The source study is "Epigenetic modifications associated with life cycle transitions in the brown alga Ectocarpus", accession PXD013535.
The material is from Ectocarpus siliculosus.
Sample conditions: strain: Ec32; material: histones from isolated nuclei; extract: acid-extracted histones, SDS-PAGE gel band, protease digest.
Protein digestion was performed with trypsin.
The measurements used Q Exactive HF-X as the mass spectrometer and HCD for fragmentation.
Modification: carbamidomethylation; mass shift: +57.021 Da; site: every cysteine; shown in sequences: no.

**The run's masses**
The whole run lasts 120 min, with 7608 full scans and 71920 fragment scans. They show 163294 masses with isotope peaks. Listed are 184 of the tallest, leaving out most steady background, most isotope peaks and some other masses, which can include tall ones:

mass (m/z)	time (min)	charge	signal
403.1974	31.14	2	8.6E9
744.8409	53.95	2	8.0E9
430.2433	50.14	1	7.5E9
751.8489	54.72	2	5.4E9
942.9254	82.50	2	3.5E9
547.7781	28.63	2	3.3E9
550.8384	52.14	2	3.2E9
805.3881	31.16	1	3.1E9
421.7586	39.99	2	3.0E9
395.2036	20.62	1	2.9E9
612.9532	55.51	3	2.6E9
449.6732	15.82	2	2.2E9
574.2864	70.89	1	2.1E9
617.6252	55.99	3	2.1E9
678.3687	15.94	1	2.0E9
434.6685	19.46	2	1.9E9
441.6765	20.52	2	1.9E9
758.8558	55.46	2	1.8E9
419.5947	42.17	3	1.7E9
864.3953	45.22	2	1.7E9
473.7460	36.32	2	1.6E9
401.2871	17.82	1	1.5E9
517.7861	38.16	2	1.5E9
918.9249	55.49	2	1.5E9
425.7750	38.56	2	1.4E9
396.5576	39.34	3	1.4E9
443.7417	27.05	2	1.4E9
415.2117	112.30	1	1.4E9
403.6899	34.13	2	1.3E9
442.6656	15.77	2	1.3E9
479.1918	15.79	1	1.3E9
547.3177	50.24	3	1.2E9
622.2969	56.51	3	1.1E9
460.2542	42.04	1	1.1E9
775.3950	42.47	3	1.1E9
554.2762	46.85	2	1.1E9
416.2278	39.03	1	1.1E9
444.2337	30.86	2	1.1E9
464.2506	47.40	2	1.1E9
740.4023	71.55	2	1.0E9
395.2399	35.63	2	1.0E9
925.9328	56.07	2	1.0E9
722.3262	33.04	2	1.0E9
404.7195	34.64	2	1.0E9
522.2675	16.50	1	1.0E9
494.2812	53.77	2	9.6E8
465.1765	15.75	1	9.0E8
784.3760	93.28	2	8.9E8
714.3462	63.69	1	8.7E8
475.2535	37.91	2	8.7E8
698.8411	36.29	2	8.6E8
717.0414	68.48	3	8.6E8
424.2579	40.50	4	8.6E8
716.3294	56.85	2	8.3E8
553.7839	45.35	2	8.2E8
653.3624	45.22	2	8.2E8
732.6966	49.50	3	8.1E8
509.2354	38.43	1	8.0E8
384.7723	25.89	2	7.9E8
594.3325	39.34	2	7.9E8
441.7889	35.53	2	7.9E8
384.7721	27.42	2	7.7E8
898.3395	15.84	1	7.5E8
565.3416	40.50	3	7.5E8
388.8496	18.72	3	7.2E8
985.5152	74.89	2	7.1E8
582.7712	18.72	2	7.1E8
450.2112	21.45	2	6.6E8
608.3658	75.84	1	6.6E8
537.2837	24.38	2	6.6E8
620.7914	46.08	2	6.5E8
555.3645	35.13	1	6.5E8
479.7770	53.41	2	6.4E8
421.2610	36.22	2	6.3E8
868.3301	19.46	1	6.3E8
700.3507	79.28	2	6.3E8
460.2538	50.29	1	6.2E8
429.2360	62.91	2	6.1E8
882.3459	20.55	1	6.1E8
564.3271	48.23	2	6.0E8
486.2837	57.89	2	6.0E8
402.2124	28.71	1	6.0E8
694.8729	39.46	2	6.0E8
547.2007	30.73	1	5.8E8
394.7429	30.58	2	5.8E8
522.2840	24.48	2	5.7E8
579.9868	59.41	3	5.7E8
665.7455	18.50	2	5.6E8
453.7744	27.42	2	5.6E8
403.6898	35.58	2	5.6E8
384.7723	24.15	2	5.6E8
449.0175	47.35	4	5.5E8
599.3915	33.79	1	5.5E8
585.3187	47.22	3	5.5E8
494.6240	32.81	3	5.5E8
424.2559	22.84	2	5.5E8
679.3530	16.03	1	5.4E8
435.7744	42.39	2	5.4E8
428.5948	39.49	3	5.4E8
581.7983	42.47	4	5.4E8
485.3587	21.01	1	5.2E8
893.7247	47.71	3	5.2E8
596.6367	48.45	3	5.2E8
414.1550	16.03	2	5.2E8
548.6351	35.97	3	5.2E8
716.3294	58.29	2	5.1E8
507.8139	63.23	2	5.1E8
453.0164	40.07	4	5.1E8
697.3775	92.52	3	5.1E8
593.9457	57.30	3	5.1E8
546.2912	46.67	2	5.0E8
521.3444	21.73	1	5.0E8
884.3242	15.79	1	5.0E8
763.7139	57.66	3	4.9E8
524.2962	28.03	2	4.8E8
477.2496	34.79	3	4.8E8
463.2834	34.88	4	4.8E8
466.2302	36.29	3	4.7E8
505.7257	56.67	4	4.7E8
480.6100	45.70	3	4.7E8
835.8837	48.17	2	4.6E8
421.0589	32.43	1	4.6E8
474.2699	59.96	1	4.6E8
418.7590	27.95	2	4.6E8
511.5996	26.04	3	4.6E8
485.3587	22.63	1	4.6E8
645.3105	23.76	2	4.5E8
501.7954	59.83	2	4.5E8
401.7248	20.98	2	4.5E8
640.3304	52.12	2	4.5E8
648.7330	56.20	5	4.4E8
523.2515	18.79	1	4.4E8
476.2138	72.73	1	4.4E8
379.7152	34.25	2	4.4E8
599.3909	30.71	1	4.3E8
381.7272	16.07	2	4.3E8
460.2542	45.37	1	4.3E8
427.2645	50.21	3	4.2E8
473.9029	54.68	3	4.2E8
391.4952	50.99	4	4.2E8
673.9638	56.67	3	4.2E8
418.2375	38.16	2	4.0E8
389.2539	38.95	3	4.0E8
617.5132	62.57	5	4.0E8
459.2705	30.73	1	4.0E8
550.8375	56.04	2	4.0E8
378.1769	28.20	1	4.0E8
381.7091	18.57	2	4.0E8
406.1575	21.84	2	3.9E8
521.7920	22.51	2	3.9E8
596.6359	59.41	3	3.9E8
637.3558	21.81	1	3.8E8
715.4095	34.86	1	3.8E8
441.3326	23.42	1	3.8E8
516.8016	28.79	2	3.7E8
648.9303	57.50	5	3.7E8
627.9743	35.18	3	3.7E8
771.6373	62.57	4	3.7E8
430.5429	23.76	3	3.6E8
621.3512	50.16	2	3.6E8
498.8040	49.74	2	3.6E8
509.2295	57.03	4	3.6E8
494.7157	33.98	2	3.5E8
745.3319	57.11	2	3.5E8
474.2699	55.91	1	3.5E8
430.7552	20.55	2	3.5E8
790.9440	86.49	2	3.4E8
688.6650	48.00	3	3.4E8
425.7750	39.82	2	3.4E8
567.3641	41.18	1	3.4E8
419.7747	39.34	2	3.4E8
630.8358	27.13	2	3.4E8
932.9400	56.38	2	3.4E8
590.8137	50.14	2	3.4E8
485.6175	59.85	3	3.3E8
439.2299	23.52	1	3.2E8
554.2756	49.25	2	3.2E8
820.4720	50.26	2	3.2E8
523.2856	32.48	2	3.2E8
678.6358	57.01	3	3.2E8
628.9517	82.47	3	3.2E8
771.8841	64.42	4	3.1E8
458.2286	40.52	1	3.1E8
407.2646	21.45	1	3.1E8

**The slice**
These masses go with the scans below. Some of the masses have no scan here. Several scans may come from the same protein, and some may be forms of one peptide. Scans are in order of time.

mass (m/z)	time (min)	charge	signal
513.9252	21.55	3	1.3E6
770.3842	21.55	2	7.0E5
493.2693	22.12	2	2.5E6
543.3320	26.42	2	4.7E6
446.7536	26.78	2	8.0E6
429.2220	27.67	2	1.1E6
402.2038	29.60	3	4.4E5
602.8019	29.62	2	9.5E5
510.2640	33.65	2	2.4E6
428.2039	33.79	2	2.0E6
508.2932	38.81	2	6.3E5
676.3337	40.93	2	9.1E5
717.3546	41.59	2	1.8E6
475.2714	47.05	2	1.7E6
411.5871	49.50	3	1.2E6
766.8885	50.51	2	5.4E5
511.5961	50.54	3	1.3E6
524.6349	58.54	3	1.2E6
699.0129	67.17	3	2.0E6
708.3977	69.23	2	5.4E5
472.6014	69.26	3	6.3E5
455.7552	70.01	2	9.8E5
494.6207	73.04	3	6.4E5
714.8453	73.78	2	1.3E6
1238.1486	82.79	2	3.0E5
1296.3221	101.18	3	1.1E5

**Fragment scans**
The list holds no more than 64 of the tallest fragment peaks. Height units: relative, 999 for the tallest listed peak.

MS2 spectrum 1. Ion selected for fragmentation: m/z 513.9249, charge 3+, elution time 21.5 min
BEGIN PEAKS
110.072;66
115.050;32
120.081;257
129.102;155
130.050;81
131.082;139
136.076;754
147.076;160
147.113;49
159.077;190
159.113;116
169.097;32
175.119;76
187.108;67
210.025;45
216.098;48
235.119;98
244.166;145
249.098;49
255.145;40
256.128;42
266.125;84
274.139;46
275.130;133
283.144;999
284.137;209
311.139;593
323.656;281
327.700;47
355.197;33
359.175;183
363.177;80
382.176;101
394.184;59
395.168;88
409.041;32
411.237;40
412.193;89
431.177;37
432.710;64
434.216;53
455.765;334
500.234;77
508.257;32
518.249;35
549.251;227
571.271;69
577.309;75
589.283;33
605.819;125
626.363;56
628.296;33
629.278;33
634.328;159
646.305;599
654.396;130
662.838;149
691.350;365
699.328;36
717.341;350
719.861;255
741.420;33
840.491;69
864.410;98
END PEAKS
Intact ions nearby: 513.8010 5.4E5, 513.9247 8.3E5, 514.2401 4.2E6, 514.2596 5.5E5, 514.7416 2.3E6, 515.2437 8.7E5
Peptide call: TGGGGGGADQRPVSAPR (99%)
Protein: Casein kinase I (CK, D7FMN1)
Peaks accounted for: 131.082 a(2); 159.077 b(2); 175.119 y(1); 216.098 b(3); 255.145 y(2)-NH3; 256.128 SAP internal; 355.197 PVSA internal; 455.765 y(8)++; 577.309 y(11)++; 605.819 y(12)++; 626.363 y(6); 634.328 y(13)++; 662.838 y(14)++; 691.350 y(15)++; 719.861 y(16)++

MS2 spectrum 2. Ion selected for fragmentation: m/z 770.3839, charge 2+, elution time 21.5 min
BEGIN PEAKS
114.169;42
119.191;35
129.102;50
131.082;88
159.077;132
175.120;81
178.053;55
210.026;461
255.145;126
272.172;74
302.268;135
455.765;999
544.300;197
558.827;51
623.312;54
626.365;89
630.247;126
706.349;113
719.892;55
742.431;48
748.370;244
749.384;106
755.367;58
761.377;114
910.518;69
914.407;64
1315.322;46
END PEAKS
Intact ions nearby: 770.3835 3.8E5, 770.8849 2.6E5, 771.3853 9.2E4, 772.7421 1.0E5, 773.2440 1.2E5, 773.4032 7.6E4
Same neutral mass as scan 1, in a different charge state and at about the same time. The peaks in common include that scan's b(2), y(1), y(6) and y(8)++.
Peptide call: TGGGGGGADQRPVSAPR (90%)
Protein: Casein kinase I (CK, D7FMN1)
Peaks accounted for: 131.082 a(2); 159.077 b(2); 175.120 y(1); 255.145 y(2)-NH3; 272.172 y(2); 455.765 y(8)++; 626.365 y(6); 630.247 b(9); 761.377 prec-H2O++; 910.518 y(8); 914.407 b(11)

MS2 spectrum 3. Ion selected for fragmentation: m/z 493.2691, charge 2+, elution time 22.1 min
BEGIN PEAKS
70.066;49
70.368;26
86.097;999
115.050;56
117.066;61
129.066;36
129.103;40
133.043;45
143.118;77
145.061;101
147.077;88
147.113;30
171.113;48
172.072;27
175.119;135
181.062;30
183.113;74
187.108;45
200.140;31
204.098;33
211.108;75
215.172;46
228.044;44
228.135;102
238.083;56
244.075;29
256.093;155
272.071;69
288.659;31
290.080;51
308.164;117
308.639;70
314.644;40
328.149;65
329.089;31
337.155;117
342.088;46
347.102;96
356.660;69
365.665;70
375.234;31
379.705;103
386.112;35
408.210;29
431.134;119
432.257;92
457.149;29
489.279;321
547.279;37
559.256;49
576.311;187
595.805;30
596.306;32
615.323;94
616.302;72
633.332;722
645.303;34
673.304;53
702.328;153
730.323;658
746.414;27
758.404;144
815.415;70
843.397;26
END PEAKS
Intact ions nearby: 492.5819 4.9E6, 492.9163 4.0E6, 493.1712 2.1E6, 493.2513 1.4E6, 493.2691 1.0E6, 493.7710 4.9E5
Peptide call: no reliable match

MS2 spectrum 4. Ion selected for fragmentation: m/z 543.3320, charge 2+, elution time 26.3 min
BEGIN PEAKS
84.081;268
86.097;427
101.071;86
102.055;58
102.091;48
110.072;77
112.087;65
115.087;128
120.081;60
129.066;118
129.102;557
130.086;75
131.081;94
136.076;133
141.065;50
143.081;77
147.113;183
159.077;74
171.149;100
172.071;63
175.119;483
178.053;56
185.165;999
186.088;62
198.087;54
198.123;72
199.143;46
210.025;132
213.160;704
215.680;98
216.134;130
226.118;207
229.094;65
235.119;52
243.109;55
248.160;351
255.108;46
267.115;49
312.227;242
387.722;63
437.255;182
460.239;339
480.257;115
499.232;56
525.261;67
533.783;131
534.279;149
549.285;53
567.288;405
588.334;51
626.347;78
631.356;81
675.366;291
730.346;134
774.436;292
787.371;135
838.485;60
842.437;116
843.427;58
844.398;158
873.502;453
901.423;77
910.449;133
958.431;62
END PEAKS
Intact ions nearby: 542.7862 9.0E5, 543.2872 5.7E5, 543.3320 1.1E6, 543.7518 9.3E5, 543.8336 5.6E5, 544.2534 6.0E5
Peptide call: VIVVSKPDTK (99%)
Protein: Large ribosomal subunit protein bL35c (rpl35, D1J760)
Peaks accounted for: 84.081 Imm-K-NH3; 86.097 Imm-L/I; 129.102 y(1)-H2O; 130.086 y(1)-NH3; 147.113 y(1); 171.149 VV-CO internal; 185.165 a(2); 198.123 SK-H2O internal; 199.143 VV internal; 213.160 b(2); 216.134 SK internal; 248.160 y(2); 312.227 b(3); 387.722 y(7)++; 437.255 y(8)++; 460.239 y(4); 588.334 y(5); 675.366 y(6); 774.436 y(7); 873.502 y(8)

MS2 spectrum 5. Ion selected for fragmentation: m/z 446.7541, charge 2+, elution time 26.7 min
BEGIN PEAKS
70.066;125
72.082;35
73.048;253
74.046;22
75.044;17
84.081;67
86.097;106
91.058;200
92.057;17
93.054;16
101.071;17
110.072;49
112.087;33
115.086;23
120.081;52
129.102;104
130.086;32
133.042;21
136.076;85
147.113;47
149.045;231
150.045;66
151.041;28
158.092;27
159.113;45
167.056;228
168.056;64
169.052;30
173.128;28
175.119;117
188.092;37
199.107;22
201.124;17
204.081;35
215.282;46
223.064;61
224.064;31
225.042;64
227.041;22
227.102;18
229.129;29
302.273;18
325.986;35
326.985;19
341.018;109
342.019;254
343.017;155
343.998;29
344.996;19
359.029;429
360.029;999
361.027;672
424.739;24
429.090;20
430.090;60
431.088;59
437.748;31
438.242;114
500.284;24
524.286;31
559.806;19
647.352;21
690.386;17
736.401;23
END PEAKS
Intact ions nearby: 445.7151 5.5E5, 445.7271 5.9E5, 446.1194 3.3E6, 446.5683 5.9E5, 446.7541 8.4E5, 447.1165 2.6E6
Peptide call: RTELFAR (90%)
Protein: Uncharacterized protein (Esi_0231_0015, D7FSC2)
Peaks accounted for: 86.097 Imm-L/I; 112.087 Imm-R-NH3; 120.081 Imm-F; 158.092 y(1)-NH3; 175.119 y(1); 229.129 y(2)-NH3; 437.748 prec-H2O++; 438.242 prec-NH3++; 500.284 b(4); 647.352 b(5); 736.401 y(6)

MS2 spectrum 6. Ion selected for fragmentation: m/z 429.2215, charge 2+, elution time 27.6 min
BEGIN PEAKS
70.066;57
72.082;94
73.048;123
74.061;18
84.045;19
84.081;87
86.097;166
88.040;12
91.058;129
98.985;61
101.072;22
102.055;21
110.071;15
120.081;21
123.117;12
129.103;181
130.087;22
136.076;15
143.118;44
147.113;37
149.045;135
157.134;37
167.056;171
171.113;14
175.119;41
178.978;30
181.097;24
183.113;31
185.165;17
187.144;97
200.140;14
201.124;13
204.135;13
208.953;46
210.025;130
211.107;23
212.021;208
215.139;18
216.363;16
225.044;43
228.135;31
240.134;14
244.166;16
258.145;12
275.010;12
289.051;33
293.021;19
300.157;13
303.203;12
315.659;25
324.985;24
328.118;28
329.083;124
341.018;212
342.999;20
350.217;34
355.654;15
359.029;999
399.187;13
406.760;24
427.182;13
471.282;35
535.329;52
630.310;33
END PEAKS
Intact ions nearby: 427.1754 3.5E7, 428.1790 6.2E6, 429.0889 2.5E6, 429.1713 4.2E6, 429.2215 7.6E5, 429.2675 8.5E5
Peptide call: LNPDDVGK (45%)
Protein: Uncharacterized protein (Esi_0319_0026, D7FWZ5), if the peptide is right
Peaks accounted for: 70.066 Imm-P; 72.082 Imm-V; 84.081 Imm-K-NH3; 86.097 Imm-L/I; 88.040 Imm-D; 129.103 y(1)-H2O; 130.087 y(1)-NH3; 147.113 y(1); 200.140 a(2); 204.135 y(2); 211.107 b(2)-NH3; 228.135 b(2); 303.203 y(3); 315.659 y(6)++; 630.310 y(6)

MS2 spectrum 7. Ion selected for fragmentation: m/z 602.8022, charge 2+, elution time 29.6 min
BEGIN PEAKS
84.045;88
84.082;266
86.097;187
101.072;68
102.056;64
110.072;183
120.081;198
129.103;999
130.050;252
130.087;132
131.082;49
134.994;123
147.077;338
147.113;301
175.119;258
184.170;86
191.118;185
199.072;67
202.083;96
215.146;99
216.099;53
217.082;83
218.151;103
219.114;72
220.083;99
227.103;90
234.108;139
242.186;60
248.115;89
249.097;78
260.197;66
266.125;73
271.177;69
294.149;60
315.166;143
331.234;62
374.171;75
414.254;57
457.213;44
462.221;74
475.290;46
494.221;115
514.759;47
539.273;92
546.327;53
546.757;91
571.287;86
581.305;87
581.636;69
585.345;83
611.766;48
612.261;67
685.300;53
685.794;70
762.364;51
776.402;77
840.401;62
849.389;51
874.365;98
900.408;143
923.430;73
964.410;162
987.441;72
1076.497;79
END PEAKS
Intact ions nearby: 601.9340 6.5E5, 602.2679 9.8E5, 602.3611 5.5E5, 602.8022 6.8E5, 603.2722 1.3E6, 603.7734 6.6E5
Peptide call: KGAWDNSDLAK (99%)
Protein: Uncharacterized protein (Esi_0319_0026, D7FWZ5)
Peaks accounted for: 84.082 Imm-K-NH3; 86.097 Imm-L/I; 129.103 y(1)-H2O; 130.087 y(1)-NH3; 147.113 y(1); 218.151 y(2); 315.166 y(6)-H2O++; 331.234 y(3); 494.221 b(9)++; 762.364 y(7); 874.365 b(8); 987.441 b(9); 1076.497 y(10)

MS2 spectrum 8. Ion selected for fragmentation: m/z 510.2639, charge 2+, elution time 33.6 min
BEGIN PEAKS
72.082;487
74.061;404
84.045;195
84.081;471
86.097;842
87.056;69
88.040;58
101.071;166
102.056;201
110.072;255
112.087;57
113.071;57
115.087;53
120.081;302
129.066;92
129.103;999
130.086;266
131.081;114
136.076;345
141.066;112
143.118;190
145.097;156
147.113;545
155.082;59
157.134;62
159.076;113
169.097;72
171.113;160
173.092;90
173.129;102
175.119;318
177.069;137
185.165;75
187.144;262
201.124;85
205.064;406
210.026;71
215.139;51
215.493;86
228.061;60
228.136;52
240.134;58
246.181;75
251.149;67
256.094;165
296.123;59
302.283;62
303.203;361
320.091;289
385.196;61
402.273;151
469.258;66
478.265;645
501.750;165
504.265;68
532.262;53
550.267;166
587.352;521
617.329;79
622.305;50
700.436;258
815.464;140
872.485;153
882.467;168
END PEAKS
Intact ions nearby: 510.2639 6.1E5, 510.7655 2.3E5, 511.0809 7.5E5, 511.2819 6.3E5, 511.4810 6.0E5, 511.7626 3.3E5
Peptide call: M[+15.9949]GDLGQVGVK (99%)
Protein: Uncharacterized protein (Esi_0319_0026, D7FWZ5)
Peaks accounted for: 72.082 Imm-V; 84.045 Imm-Q-NH3; 84.081 Imm-K-NH3; 86.097 Imm-L/I; 88.040 Imm-D; 101.071 Imm-Q; 129.103 y(1)-H2O; 130.086 y(1)-NH3; 141.066 b(2)-CH4SO; 147.113 y(1); 177.069 a(2); 205.064 b(2); 246.181 y(2); 256.094 b(3)-CH4SO; 303.203 y(3); 320.091 b(3); 402.273 y(4); 478.265 prec-CH4SO++; 501.750 prec-NH3++; 587.352 y(6); 700.436 y(7); 815.464 y(8); 872.485 y(9)

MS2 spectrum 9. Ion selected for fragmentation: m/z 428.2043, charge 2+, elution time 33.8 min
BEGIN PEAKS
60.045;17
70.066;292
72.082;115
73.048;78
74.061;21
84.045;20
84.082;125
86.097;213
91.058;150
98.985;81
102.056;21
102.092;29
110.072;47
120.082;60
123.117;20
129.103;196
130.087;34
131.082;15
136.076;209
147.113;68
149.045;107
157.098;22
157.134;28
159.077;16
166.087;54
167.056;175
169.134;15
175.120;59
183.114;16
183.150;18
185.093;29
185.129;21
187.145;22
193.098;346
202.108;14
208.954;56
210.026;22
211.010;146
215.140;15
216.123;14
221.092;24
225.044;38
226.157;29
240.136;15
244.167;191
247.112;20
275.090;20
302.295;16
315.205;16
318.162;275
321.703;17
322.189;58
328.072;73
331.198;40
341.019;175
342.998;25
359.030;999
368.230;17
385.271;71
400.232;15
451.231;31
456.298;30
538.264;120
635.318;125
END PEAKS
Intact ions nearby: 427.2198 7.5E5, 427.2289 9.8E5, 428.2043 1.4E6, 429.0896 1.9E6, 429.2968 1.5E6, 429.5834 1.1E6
Peptide call: GYPSEFR (80%)
Protein: Casein kinase I (CK, D7FMN1), if the peptide is right
Peaks accounted for: 60.045 Imm-S; 70.066 Imm-P; 84.045 Imm-E-H2O; 102.056 Imm-E; 120.082 Imm-F; 136.076 Imm-Y; 175.120 y(1); 193.098 a(2); 221.092 b(2); 318.162 y(5)++; 322.189 y(2); 451.231 y(3); 538.264 y(4); 635.318 y(5)

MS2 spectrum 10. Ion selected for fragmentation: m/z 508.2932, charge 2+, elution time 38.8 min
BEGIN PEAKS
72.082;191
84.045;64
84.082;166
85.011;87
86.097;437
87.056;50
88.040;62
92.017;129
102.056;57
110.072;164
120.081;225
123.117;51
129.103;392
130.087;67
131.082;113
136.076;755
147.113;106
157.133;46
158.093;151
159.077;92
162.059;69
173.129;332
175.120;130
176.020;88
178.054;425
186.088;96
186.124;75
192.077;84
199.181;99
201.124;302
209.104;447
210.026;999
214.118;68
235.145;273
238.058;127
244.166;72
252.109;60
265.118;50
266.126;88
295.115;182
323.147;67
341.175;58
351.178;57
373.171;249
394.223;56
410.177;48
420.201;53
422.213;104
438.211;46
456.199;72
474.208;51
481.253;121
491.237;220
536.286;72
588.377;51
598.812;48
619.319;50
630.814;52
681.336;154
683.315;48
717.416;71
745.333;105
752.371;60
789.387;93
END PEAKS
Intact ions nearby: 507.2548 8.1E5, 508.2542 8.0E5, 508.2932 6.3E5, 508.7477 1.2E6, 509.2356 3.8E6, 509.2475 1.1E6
Peptide call: NALEATVVAK (90%)
Protein: Uncharacterized protein (Esi_0008_0007, D7G6T8)
Peaks accounted for: 72.082 Imm-V; 84.045 Imm-E-H2O; 84.082 Imm-K-NH3; 86.097 Imm-L/I; 87.056 a(1); 102.056 Imm-E; 129.103 y(1)-H2O; 130.087 y(1)-NH3; 147.113 y(1); 158.093 a(2); 186.088 b(2); 201.124 y(2)-NH3; 588.377 y(6); 717.416 y(7)

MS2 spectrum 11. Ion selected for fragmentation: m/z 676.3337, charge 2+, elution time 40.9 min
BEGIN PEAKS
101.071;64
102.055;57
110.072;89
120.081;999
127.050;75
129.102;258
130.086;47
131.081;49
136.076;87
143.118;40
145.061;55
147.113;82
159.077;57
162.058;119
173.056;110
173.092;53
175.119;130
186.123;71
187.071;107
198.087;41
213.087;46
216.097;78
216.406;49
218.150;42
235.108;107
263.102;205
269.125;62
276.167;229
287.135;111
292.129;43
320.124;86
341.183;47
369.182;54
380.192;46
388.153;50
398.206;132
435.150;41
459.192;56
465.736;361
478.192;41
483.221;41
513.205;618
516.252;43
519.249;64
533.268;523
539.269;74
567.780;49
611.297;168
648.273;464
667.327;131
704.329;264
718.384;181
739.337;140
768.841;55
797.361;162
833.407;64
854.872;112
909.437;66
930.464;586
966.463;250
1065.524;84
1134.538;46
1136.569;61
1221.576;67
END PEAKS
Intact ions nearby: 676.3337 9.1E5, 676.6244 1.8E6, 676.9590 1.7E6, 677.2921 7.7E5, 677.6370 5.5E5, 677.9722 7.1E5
Peptide call: QSAVGGLGYGADTR (99%)
Protein: Casein kinase I (CK, D7FMN1)
Peaks accounted for: 101.071 a(1); 136.076 Imm-Y; 175.119 y(1); 198.087 b(2)-H2O; 216.097 b(2); 269.125 b(3)-H2O; 276.167 y(2); 287.135 b(3); 292.129 YGA internal; 369.182 b(4)-NH3; 483.221 b(6)-NH3; 519.249 y(5); 533.268 y(11)++; 667.327 prec-H2O++; 739.337 y(7); 833.407 b(9); 909.437 y(9); 966.463 y(10); 1065.524 y(11); 1136.569 y(12)

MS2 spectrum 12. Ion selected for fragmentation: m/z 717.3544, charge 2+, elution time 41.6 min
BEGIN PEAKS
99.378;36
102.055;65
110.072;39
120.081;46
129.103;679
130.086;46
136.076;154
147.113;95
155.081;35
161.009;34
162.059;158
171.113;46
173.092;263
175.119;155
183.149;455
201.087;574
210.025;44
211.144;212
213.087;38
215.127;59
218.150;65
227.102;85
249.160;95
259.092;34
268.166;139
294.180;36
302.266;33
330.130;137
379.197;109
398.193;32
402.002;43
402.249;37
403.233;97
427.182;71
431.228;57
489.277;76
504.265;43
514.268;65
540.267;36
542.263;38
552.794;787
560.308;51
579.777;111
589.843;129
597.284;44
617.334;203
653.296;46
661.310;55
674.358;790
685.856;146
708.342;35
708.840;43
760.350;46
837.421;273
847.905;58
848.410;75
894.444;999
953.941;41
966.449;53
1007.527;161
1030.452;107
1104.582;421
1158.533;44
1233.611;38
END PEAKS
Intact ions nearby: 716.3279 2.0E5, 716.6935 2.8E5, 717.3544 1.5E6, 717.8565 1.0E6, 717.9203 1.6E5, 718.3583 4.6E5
Peptide call: AEEPIGYGGASGAVR (99%)
Protein: Casein kinase I (CK, D7FMN1)
Peaks accounted for: 102.055 Imm-E; 136.076 Imm-Y; 171.113 IG internal; 173.092 a(2); 175.119 y(1); 183.149 PI-CO internal; 201.087 b(2); 211.144 PI internal; 227.102 EP internal; 259.092 EE internal; 268.166 PIG internal; 330.130 b(3); 402.249 y(4); 427.182 b(4); 431.228 PIGY internal; 489.277 y(5); 504.265 y(11)++; 540.267 b(5); 552.794 y(12)++; 597.284 b(6); 617.334 y(7); 674.358 y(8); 708.342 prec-H2O++; 708.840 prec-NH3++; 760.350 b(7); 837.421 y(9); 894.444 y(10); 1007.527 y(11); 1104.582 y(12)

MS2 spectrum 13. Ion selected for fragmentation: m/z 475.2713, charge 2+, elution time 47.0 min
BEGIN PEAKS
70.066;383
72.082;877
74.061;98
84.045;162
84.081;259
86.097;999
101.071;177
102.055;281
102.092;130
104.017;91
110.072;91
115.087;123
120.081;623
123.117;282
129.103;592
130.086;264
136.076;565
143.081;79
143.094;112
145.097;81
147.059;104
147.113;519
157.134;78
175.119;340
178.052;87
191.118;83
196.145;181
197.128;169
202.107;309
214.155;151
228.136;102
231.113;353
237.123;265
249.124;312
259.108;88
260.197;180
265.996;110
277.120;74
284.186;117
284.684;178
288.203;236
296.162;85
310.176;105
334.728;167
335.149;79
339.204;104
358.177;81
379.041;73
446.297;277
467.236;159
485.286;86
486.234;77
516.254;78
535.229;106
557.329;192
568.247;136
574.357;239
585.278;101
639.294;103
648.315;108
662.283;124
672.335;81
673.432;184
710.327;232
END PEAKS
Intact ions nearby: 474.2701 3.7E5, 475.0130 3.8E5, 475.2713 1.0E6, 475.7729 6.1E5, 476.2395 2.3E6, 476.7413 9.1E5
Peptide call: EFVQSVIK (99%)
Protein: Serine/threonine-protein kinase CTR1 (Esi_0280_0012, D7FUV9)
Peaks accounted for: 72.082 Imm-V; 84.045 Imm-E-H2O; 84.081 Imm-K-NH3; 86.097 Imm-L/I; 101.071 Imm-Q; 102.055 a(1); 120.081 Imm-F; 129.103 y(1)-H2O; 130.086 y(1)-NH3; 147.113 y(1); 228.136 VQ internal; 249.124 a(2); 259.108 b(2)-H2O; 260.197 y(2); 277.120 b(2); 358.177 b(3)-H2O; 446.297 y(4); 486.234 b(4)-H2O; 557.329 y(5)-NH3; 574.357 y(5); 672.335 b(6)-H2O; 673.432 y(6)

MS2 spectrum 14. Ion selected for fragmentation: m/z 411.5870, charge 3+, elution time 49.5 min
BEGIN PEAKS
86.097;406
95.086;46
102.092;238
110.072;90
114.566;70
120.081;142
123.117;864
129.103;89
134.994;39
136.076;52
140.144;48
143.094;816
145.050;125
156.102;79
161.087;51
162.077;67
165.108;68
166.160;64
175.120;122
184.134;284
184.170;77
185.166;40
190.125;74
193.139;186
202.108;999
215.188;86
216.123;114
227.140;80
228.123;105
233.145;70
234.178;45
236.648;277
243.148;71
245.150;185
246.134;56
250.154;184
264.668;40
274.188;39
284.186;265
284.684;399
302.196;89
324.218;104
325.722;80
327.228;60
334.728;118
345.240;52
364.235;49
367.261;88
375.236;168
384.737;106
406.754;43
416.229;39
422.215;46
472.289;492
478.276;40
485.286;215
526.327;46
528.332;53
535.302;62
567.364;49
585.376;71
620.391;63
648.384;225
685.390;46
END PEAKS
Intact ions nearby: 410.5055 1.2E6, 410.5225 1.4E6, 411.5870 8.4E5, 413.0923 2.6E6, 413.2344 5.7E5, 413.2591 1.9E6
Peptide call: ILHGGLGIPTVR (99%)
Protein: Casein kinase I (CK, D7FMN1)
Peaks accounted for: 86.097 Imm-L/I; 110.072 Imm-H; 175.120 y(1); 236.648 y(4)++; 274.188 y(2); 284.186 y(5)-H2O++; 364.235 b(3); 375.236 y(3); 406.754 y(8)++; 472.289 y(4); 478.276 b(5); 567.364 y(5)-H2O; 585.376 y(5); 620.391 a(7); 648.384 b(7)

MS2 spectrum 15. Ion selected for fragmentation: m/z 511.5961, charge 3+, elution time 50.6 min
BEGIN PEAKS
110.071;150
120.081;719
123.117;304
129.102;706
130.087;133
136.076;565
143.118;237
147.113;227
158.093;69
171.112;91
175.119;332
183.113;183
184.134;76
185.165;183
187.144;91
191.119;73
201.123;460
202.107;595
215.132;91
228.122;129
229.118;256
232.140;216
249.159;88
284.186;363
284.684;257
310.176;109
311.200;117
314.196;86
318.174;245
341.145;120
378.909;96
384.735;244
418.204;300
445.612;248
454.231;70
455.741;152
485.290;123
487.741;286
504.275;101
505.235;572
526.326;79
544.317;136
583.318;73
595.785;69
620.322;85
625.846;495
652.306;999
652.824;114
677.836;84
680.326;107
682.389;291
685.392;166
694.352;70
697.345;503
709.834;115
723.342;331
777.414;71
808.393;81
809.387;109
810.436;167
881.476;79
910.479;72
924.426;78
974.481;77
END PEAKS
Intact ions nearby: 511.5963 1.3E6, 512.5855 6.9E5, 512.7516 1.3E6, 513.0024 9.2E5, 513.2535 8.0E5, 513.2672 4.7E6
Peptide call: DLKPENIAFSGEGR (99%)
Protein: Serine/threonine-protein kinase CTR1 (Esi_0280_0012, D7FUV9)
Peaks accounted for: 120.081 Imm-F; 158.093 y(1)-NH3; 175.119 y(1); 201.123 a(2); 229.118 b(2); 232.140 y(2); 341.145 PEN internal; 418.204 y(4); 454.231 PENI internal; 505.235 y(5); 652.306 y(6); 680.326 b(6)-NH3; 697.345 b(6); 723.342 y(7); 810.436 b(7); 881.476 b(8)

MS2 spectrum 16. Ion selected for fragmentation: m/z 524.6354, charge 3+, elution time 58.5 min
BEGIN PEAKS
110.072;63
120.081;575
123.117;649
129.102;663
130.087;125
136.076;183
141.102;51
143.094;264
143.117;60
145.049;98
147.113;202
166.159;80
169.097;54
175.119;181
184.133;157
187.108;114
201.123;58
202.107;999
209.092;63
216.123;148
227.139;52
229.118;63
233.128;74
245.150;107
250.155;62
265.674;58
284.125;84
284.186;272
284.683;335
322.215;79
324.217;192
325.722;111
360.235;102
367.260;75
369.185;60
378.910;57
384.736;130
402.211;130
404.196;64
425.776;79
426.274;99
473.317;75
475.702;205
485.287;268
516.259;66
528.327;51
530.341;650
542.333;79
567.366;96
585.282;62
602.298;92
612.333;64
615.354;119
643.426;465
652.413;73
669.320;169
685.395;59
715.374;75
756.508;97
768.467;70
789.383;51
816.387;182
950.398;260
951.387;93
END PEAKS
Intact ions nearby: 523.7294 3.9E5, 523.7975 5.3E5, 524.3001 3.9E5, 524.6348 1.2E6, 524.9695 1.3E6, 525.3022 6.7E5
Peptide call: DVKPDNFLIGLGKR (99%)
Protein: Casein kinase I (CK, D7FMN1)
Peaks accounted for: 120.081 Imm-F; 175.119 y(1); 187.108 a(2); 265.674 y(5)++; 322.215 y(6)++; 360.235 y(3); 473.317 y(4); 530.341 y(5); 615.354 y(11)++; 643.426 y(6); 669.320 b(6); 756.508 y(7); 816.387 b(7)

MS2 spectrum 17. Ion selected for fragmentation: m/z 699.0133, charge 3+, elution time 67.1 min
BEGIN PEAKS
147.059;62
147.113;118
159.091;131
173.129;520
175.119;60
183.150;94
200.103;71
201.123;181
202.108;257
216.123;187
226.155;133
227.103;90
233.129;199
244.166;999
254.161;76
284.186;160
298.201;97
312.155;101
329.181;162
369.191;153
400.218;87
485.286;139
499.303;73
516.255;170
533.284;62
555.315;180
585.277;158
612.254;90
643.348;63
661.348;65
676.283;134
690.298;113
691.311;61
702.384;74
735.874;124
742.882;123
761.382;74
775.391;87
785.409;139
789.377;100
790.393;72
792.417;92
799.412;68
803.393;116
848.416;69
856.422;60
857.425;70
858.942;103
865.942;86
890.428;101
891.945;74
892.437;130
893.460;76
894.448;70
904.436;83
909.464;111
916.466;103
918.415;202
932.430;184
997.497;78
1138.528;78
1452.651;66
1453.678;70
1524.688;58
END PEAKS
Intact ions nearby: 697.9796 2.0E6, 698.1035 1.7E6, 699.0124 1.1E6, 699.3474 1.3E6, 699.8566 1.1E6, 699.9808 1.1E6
Peptide call: SLQAWQEDGAGHLFPVDPK (90%)
Protein: Uncharacterized protein (Esi_0319_0026, D7FWZ5)
Peaks accounted for: 147.113 y(1); 159.091 Imm-W; 173.129 a(2); 201.123 b(2); 226.155 y(2)-H2O; 244.166 y(2); 312.155 b(3)-NH3; 329.181 b(3); 400.218 b(4); 555.315 y(5); 702.384 y(6); 848.416 y(15)++

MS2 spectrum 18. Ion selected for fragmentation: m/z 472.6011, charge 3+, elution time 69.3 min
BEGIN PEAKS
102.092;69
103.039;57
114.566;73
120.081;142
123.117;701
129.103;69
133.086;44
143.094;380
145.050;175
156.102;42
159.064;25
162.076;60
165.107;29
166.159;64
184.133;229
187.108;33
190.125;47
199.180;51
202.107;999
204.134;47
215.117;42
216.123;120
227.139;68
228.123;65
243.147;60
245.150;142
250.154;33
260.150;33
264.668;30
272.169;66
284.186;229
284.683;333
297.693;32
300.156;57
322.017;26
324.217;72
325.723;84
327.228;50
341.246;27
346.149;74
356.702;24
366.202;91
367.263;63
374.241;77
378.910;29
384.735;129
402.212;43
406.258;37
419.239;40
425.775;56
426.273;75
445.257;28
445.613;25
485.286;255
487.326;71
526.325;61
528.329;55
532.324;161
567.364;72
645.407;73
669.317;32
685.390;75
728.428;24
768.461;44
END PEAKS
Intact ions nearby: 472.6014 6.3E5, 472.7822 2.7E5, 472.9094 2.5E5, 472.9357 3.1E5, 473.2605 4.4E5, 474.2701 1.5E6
Compared with scan 16, this peptide measures about 156.10 Da lighter. The peaks in common include that scan's b(6). Shifted by that mass: that scan's y(3) to 204.134 (y(2) here), y(5) to 374.241 (y(4) here), y(6) to 487.326 (y(5) here).
Peptide call: DVKPDNFLIGLGK (90%)
Protein: Casein kinase I (CK, D7FMN1)
Peaks accounted for: 120.081 Imm-F; 129.103 y(1)-H2O; 187.108 a(2); 204.134 y(2); 374.241 y(4); 487.326 y(5); 669.317 b(6)

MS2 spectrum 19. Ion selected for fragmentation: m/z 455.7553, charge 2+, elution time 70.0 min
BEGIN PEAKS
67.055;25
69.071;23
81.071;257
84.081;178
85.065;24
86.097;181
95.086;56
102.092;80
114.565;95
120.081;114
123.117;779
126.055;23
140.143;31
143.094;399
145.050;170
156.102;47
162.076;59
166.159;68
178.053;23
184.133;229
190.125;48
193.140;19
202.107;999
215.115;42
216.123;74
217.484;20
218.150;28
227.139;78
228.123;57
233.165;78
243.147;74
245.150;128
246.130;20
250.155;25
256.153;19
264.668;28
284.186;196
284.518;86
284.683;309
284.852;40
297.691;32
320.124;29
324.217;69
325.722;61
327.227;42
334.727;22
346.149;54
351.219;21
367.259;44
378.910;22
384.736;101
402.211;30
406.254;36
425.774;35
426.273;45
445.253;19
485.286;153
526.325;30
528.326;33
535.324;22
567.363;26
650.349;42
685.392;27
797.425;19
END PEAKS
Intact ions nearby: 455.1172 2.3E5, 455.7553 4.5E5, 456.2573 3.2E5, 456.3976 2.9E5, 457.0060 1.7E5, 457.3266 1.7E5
Peptide call: LFDFGLAK (90%)
Protein: Serine/threonine-protein kinase CTR1 (Esi_0280_0012, D7FUV9)
Peaks accounted for: 84.081 Imm-K-NH3; 86.097 Imm-L/I; 120.081 Imm-F; 218.150 y(2); 233.165 a(2); 243.147 b(2)-H2O; 535.324 y(5); 650.349 y(6); 797.425 y(7)

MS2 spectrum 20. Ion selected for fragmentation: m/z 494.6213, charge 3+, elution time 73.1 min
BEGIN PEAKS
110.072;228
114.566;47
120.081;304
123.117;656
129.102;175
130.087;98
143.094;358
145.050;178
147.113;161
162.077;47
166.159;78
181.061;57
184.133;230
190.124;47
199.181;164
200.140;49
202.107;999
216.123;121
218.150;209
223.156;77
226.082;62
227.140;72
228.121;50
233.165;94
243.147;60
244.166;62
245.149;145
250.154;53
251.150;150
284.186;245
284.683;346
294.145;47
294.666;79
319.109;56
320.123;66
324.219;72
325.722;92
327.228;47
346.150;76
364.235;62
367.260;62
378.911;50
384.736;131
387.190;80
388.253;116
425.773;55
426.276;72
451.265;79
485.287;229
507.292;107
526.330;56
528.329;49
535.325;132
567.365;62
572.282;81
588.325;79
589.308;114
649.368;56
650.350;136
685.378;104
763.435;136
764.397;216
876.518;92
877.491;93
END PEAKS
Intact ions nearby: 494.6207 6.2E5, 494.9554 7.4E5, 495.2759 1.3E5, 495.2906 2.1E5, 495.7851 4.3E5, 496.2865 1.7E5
Peptide call: QNIIHIIDFGLAK (99%)
Protein: Casein kinase I (CK, D7FMN1)
Peaks accounted for: 110.072 Imm-H; 120.081 Imm-F; 129.102 y(1)-H2O; 130.087 y(1)-NH3; 147.113 y(1); 200.140 y(2)-H2O; 218.150 y(2); 226.082 b(2)-NH3; 294.666 b(5)-H2O++; 320.123 DFG internal; 364.235 IIH internal; 388.253 y(4); 451.265 b(4)-H2O; 507.292 y(9)++; 535.325 y(5); 588.325 b(5)-H2O; 589.308 b(5)-NH3; 650.350 y(6); 763.435 y(7); 876.518 y(8)

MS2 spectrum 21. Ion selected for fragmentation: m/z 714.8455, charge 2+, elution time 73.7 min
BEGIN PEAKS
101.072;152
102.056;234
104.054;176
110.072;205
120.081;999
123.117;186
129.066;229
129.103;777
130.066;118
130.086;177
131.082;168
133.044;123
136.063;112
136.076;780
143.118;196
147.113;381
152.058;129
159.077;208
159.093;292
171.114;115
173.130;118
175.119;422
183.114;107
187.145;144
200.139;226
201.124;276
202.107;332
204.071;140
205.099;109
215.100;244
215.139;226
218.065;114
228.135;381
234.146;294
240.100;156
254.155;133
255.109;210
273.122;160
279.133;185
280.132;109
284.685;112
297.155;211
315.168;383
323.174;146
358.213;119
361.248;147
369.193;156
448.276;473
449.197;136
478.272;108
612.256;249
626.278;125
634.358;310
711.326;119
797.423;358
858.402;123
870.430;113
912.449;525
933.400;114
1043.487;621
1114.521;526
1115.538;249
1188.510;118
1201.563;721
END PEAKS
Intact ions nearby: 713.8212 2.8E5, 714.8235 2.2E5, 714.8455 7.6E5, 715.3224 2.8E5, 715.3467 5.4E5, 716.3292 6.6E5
Peptide call: GGISAMDYWSTLK (99%)
Protein: Uncharacterized protein (Esi_0231_0015, D7FSC2)
Peaks accounted for: 104.054 Imm-M; 129.103 y(1)-H2O; 130.086 y(1)-NH3; 131.082 SA-CO internal; 136.076 Imm-Y; 143.118 GI-CO internal; 147.113 y(1); 159.077 SA internal; 159.093 Imm-W; 171.114 GI internal; 173.130 IS-CO internal; 183.114 IS-H2O internal; 187.145 TL-CO internal; 200.139 a(3); 201.124 IS internal; 215.139 TL internal; 228.135 b(3); 297.155 b(4)-H2O; 315.168 b(4); 361.248 y(3); 448.276 y(4); 634.358 y(5); 797.423 y(6); 912.449 y(7); 1043.487 y(8); 1114.521 y(9); 1201.563 y(10)

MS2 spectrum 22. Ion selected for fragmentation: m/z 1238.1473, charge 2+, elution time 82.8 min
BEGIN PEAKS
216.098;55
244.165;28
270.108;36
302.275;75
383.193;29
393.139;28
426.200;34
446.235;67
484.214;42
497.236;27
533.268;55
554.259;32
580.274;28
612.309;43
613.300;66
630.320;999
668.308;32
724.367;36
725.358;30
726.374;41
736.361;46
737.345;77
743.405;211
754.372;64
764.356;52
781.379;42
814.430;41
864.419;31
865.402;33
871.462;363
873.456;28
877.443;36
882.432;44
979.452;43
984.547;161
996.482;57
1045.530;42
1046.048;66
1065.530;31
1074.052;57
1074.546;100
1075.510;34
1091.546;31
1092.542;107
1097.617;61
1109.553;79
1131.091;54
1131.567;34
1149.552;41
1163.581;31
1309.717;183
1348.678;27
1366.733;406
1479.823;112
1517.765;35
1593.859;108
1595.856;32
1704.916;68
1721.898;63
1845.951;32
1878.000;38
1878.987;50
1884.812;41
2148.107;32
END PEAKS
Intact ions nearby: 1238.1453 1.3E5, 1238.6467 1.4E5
Peptide call: NTLGPDGVQNLGPDIIGALPSGNQK (99%)
Protein: Uncharacterized protein (Esi_0231_0015, D7FSC2)
Peaks accounted for: 216.098 b(2); 270.108 GPD internal; 383.193 LGPD internal; 446.235 y(4); 484.214 PSGNQ internal; 497.236 PDGVQ internal; 533.268 y(5); 580.274 b(6)-H2O; 612.309 y(6)-H2O; 613.300 y(6)-NH3; 630.320 y(6); 726.374 y(7)-NH3; 736.361 b(8)-H2O; 737.345 b(8)-NH3; 743.405 y(7); 754.372 b(8); 814.430 y(8); 864.419 b(9)-H2O; 865.402 b(9)-NH3; 871.462 y(9); 882.432 b(9); 979.452 b(10)-NH3; 984.547 y(10); 996.482 b(10); 1045.530 y(21)++; 1065.530 y(22)-NH3++; 1074.052 y(22)++; 1074.546 y(22)++ 13C; 1091.546 b(11)-H2O; 1092.542 b(11)-NH3; 1097.617 y(11); 1109.553 b(11); 1149.552 b(12)-NH3; 1309.717 y(13); 1366.733 y(14); 1479.823 y(15); 1593.859 y(16); 1704.916 y(17)-NH3; 1721.898 y(17); 1845.951 b(19); 1878.000 y(19); 1878.987 y(19) 13C

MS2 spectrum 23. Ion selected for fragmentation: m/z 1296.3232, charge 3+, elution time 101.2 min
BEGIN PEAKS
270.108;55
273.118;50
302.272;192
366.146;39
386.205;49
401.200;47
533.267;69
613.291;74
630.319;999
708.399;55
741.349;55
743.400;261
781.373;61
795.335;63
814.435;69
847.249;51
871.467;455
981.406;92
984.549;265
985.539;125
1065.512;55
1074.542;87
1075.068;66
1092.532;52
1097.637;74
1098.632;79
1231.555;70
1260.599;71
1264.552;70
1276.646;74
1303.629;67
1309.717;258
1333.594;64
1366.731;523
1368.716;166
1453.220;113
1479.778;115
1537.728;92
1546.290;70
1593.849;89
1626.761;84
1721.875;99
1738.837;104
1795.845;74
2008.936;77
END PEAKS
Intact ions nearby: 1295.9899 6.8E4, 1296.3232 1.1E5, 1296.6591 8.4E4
Peptide call: GGISAMDYWSTLKNTLGPDGVQNLGPDIIGALPSGNQK selected as M+2 (85%)
Protein: Uncharacterized protein (Esi_0231_0015, D7FSC2)
Peaks accounted for: 270.108 GPD internal; 386.205 b(5); 533.267 y(5); 613.291 y(6)-NH3; 630.319 y(6); 743.400 y(7); 795.335 b(8); 814.435 y(8); 871.467 y(9); 981.406 b(9); 984.549 y(10); 1097.637 y(11); 1098.632 y(11) 13C; 1264.552 b(12)-H2O; 1276.646 y(37)+++; 1309.717 y(13); 1366.731 y(14); 1593.849 y(16); 1738.837 b(16); 1795.845 b(17)

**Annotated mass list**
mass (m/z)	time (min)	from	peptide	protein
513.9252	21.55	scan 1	TGGGGGGADQRPVSAPR	Casein kinase I (D7FMN1)
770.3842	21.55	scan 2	TGGGGGGADQRPVSAPR	Casein kinase I (D7FMN1)
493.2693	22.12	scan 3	unlabelled	-
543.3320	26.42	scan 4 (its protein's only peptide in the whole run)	VIVVSKPDTK	rpl35 (rests on one peptide)
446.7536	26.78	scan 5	RTELFAR	Uncharacterized protein (D7FSC2)
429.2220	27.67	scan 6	LNPDDVGK (only a guess)	Uncharacterized protein (D7FWZ5), if the peptide is right
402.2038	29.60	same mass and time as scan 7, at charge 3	KGAWDNSDLAK	Uncharacterized protein (D7FWZ5)
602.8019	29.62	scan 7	KGAWDNSDLAK	Uncharacterized protein (D7FWZ5)
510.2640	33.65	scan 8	M[+15.9949]GDLGQVGVK	Uncharacterized protein (D7FWZ5)
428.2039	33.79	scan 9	GYPSEFR (uncertain)	Casein kinase I (D7FMN1), if the peptide is right
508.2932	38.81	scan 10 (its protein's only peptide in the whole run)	NALEATVVAK	Uncharacterized protein (D7G6T8) (rests on one peptide)
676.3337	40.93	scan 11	QSAVGGLGYGADTR	Casein kinase I (D7FMN1)
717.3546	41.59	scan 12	AEEPIGYGGASGAVR	Casein kinase I (D7FMN1)
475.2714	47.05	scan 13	EFVQSVIK	Serine/threonine-protein kinase CTR1 (D7FUV9)
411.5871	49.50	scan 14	ILHGGLGIPTVR	Casein kinase I (D7FMN1)
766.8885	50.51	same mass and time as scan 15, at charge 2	DLKPENIAFSGEGR	Serine/threonine-protein kinase CTR1 (D7FUV9)
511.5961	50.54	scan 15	DLKPENIAFSGEGR	Serine/threonine-protein kinase CTR1 (D7FUV9)
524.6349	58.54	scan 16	DVKPDNFLIGLGKR	Casein kinase I (D7FMN1)
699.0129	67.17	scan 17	SLQAWQEDGAGHLFPVDPK	Uncharacterized protein (D7FWZ5)
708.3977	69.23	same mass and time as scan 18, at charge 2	DVKPDNFLIGLGK	Casein kinase I (D7FMN1)
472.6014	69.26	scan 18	DVKPDNFLIGLGK	Casein kinase I (D7FMN1)
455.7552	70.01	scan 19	LFDFGLAK	Serine/threonine-protein kinase CTR1 (D7FUV9)
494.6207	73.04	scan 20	QNIIHIIDFGLAK	Casein kinase I (D7FMN1)
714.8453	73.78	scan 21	GGISAMDYWSTLK	Uncharacterized protein (D7FSC2)
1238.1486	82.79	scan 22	NTLGPDGVQNLGPDIIGALPSGNQK	Uncharacterized protein (D7FSC2)
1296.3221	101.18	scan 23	GGISAMDYWSTLKNTLGPDGVQNLGPDIIGALPSGNQK selected as M+2	Uncharacterized protein (D7FSC2)

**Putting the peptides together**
- Scans 1, 2, 11, 12, 14, 16, 18 and 20: 7 peptides of Casein kinase I (CK, D7FMN1). These scans cover residues 162-173, 232-258, 406-437 and 461-474 of its 499 residues. Scan 9 may belong here too.
- Scans 5, 21, 22 and 23: 4 peptides of Uncharacterized protein (Esi_0231_0015, D7FSC2). These scans cover residues 639-683 of its 693 residues.
- Scans 7, 8 and 17: 3 peptides of Uncharacterized protein (Esi_0319_0026, D7FWZ5). These scans cover residues 91-100, 106-124 and 142-152 of its 212 residues. Scan 6 may belong here too.
- Scans 13, 15 and 19: 3 peptides of Serine/threonine-protein kinase CTR1 (Esi_0280_0012, D7FUV9). These scans cover residues 211-224, 227-234 and 299-306 of its 435 residues.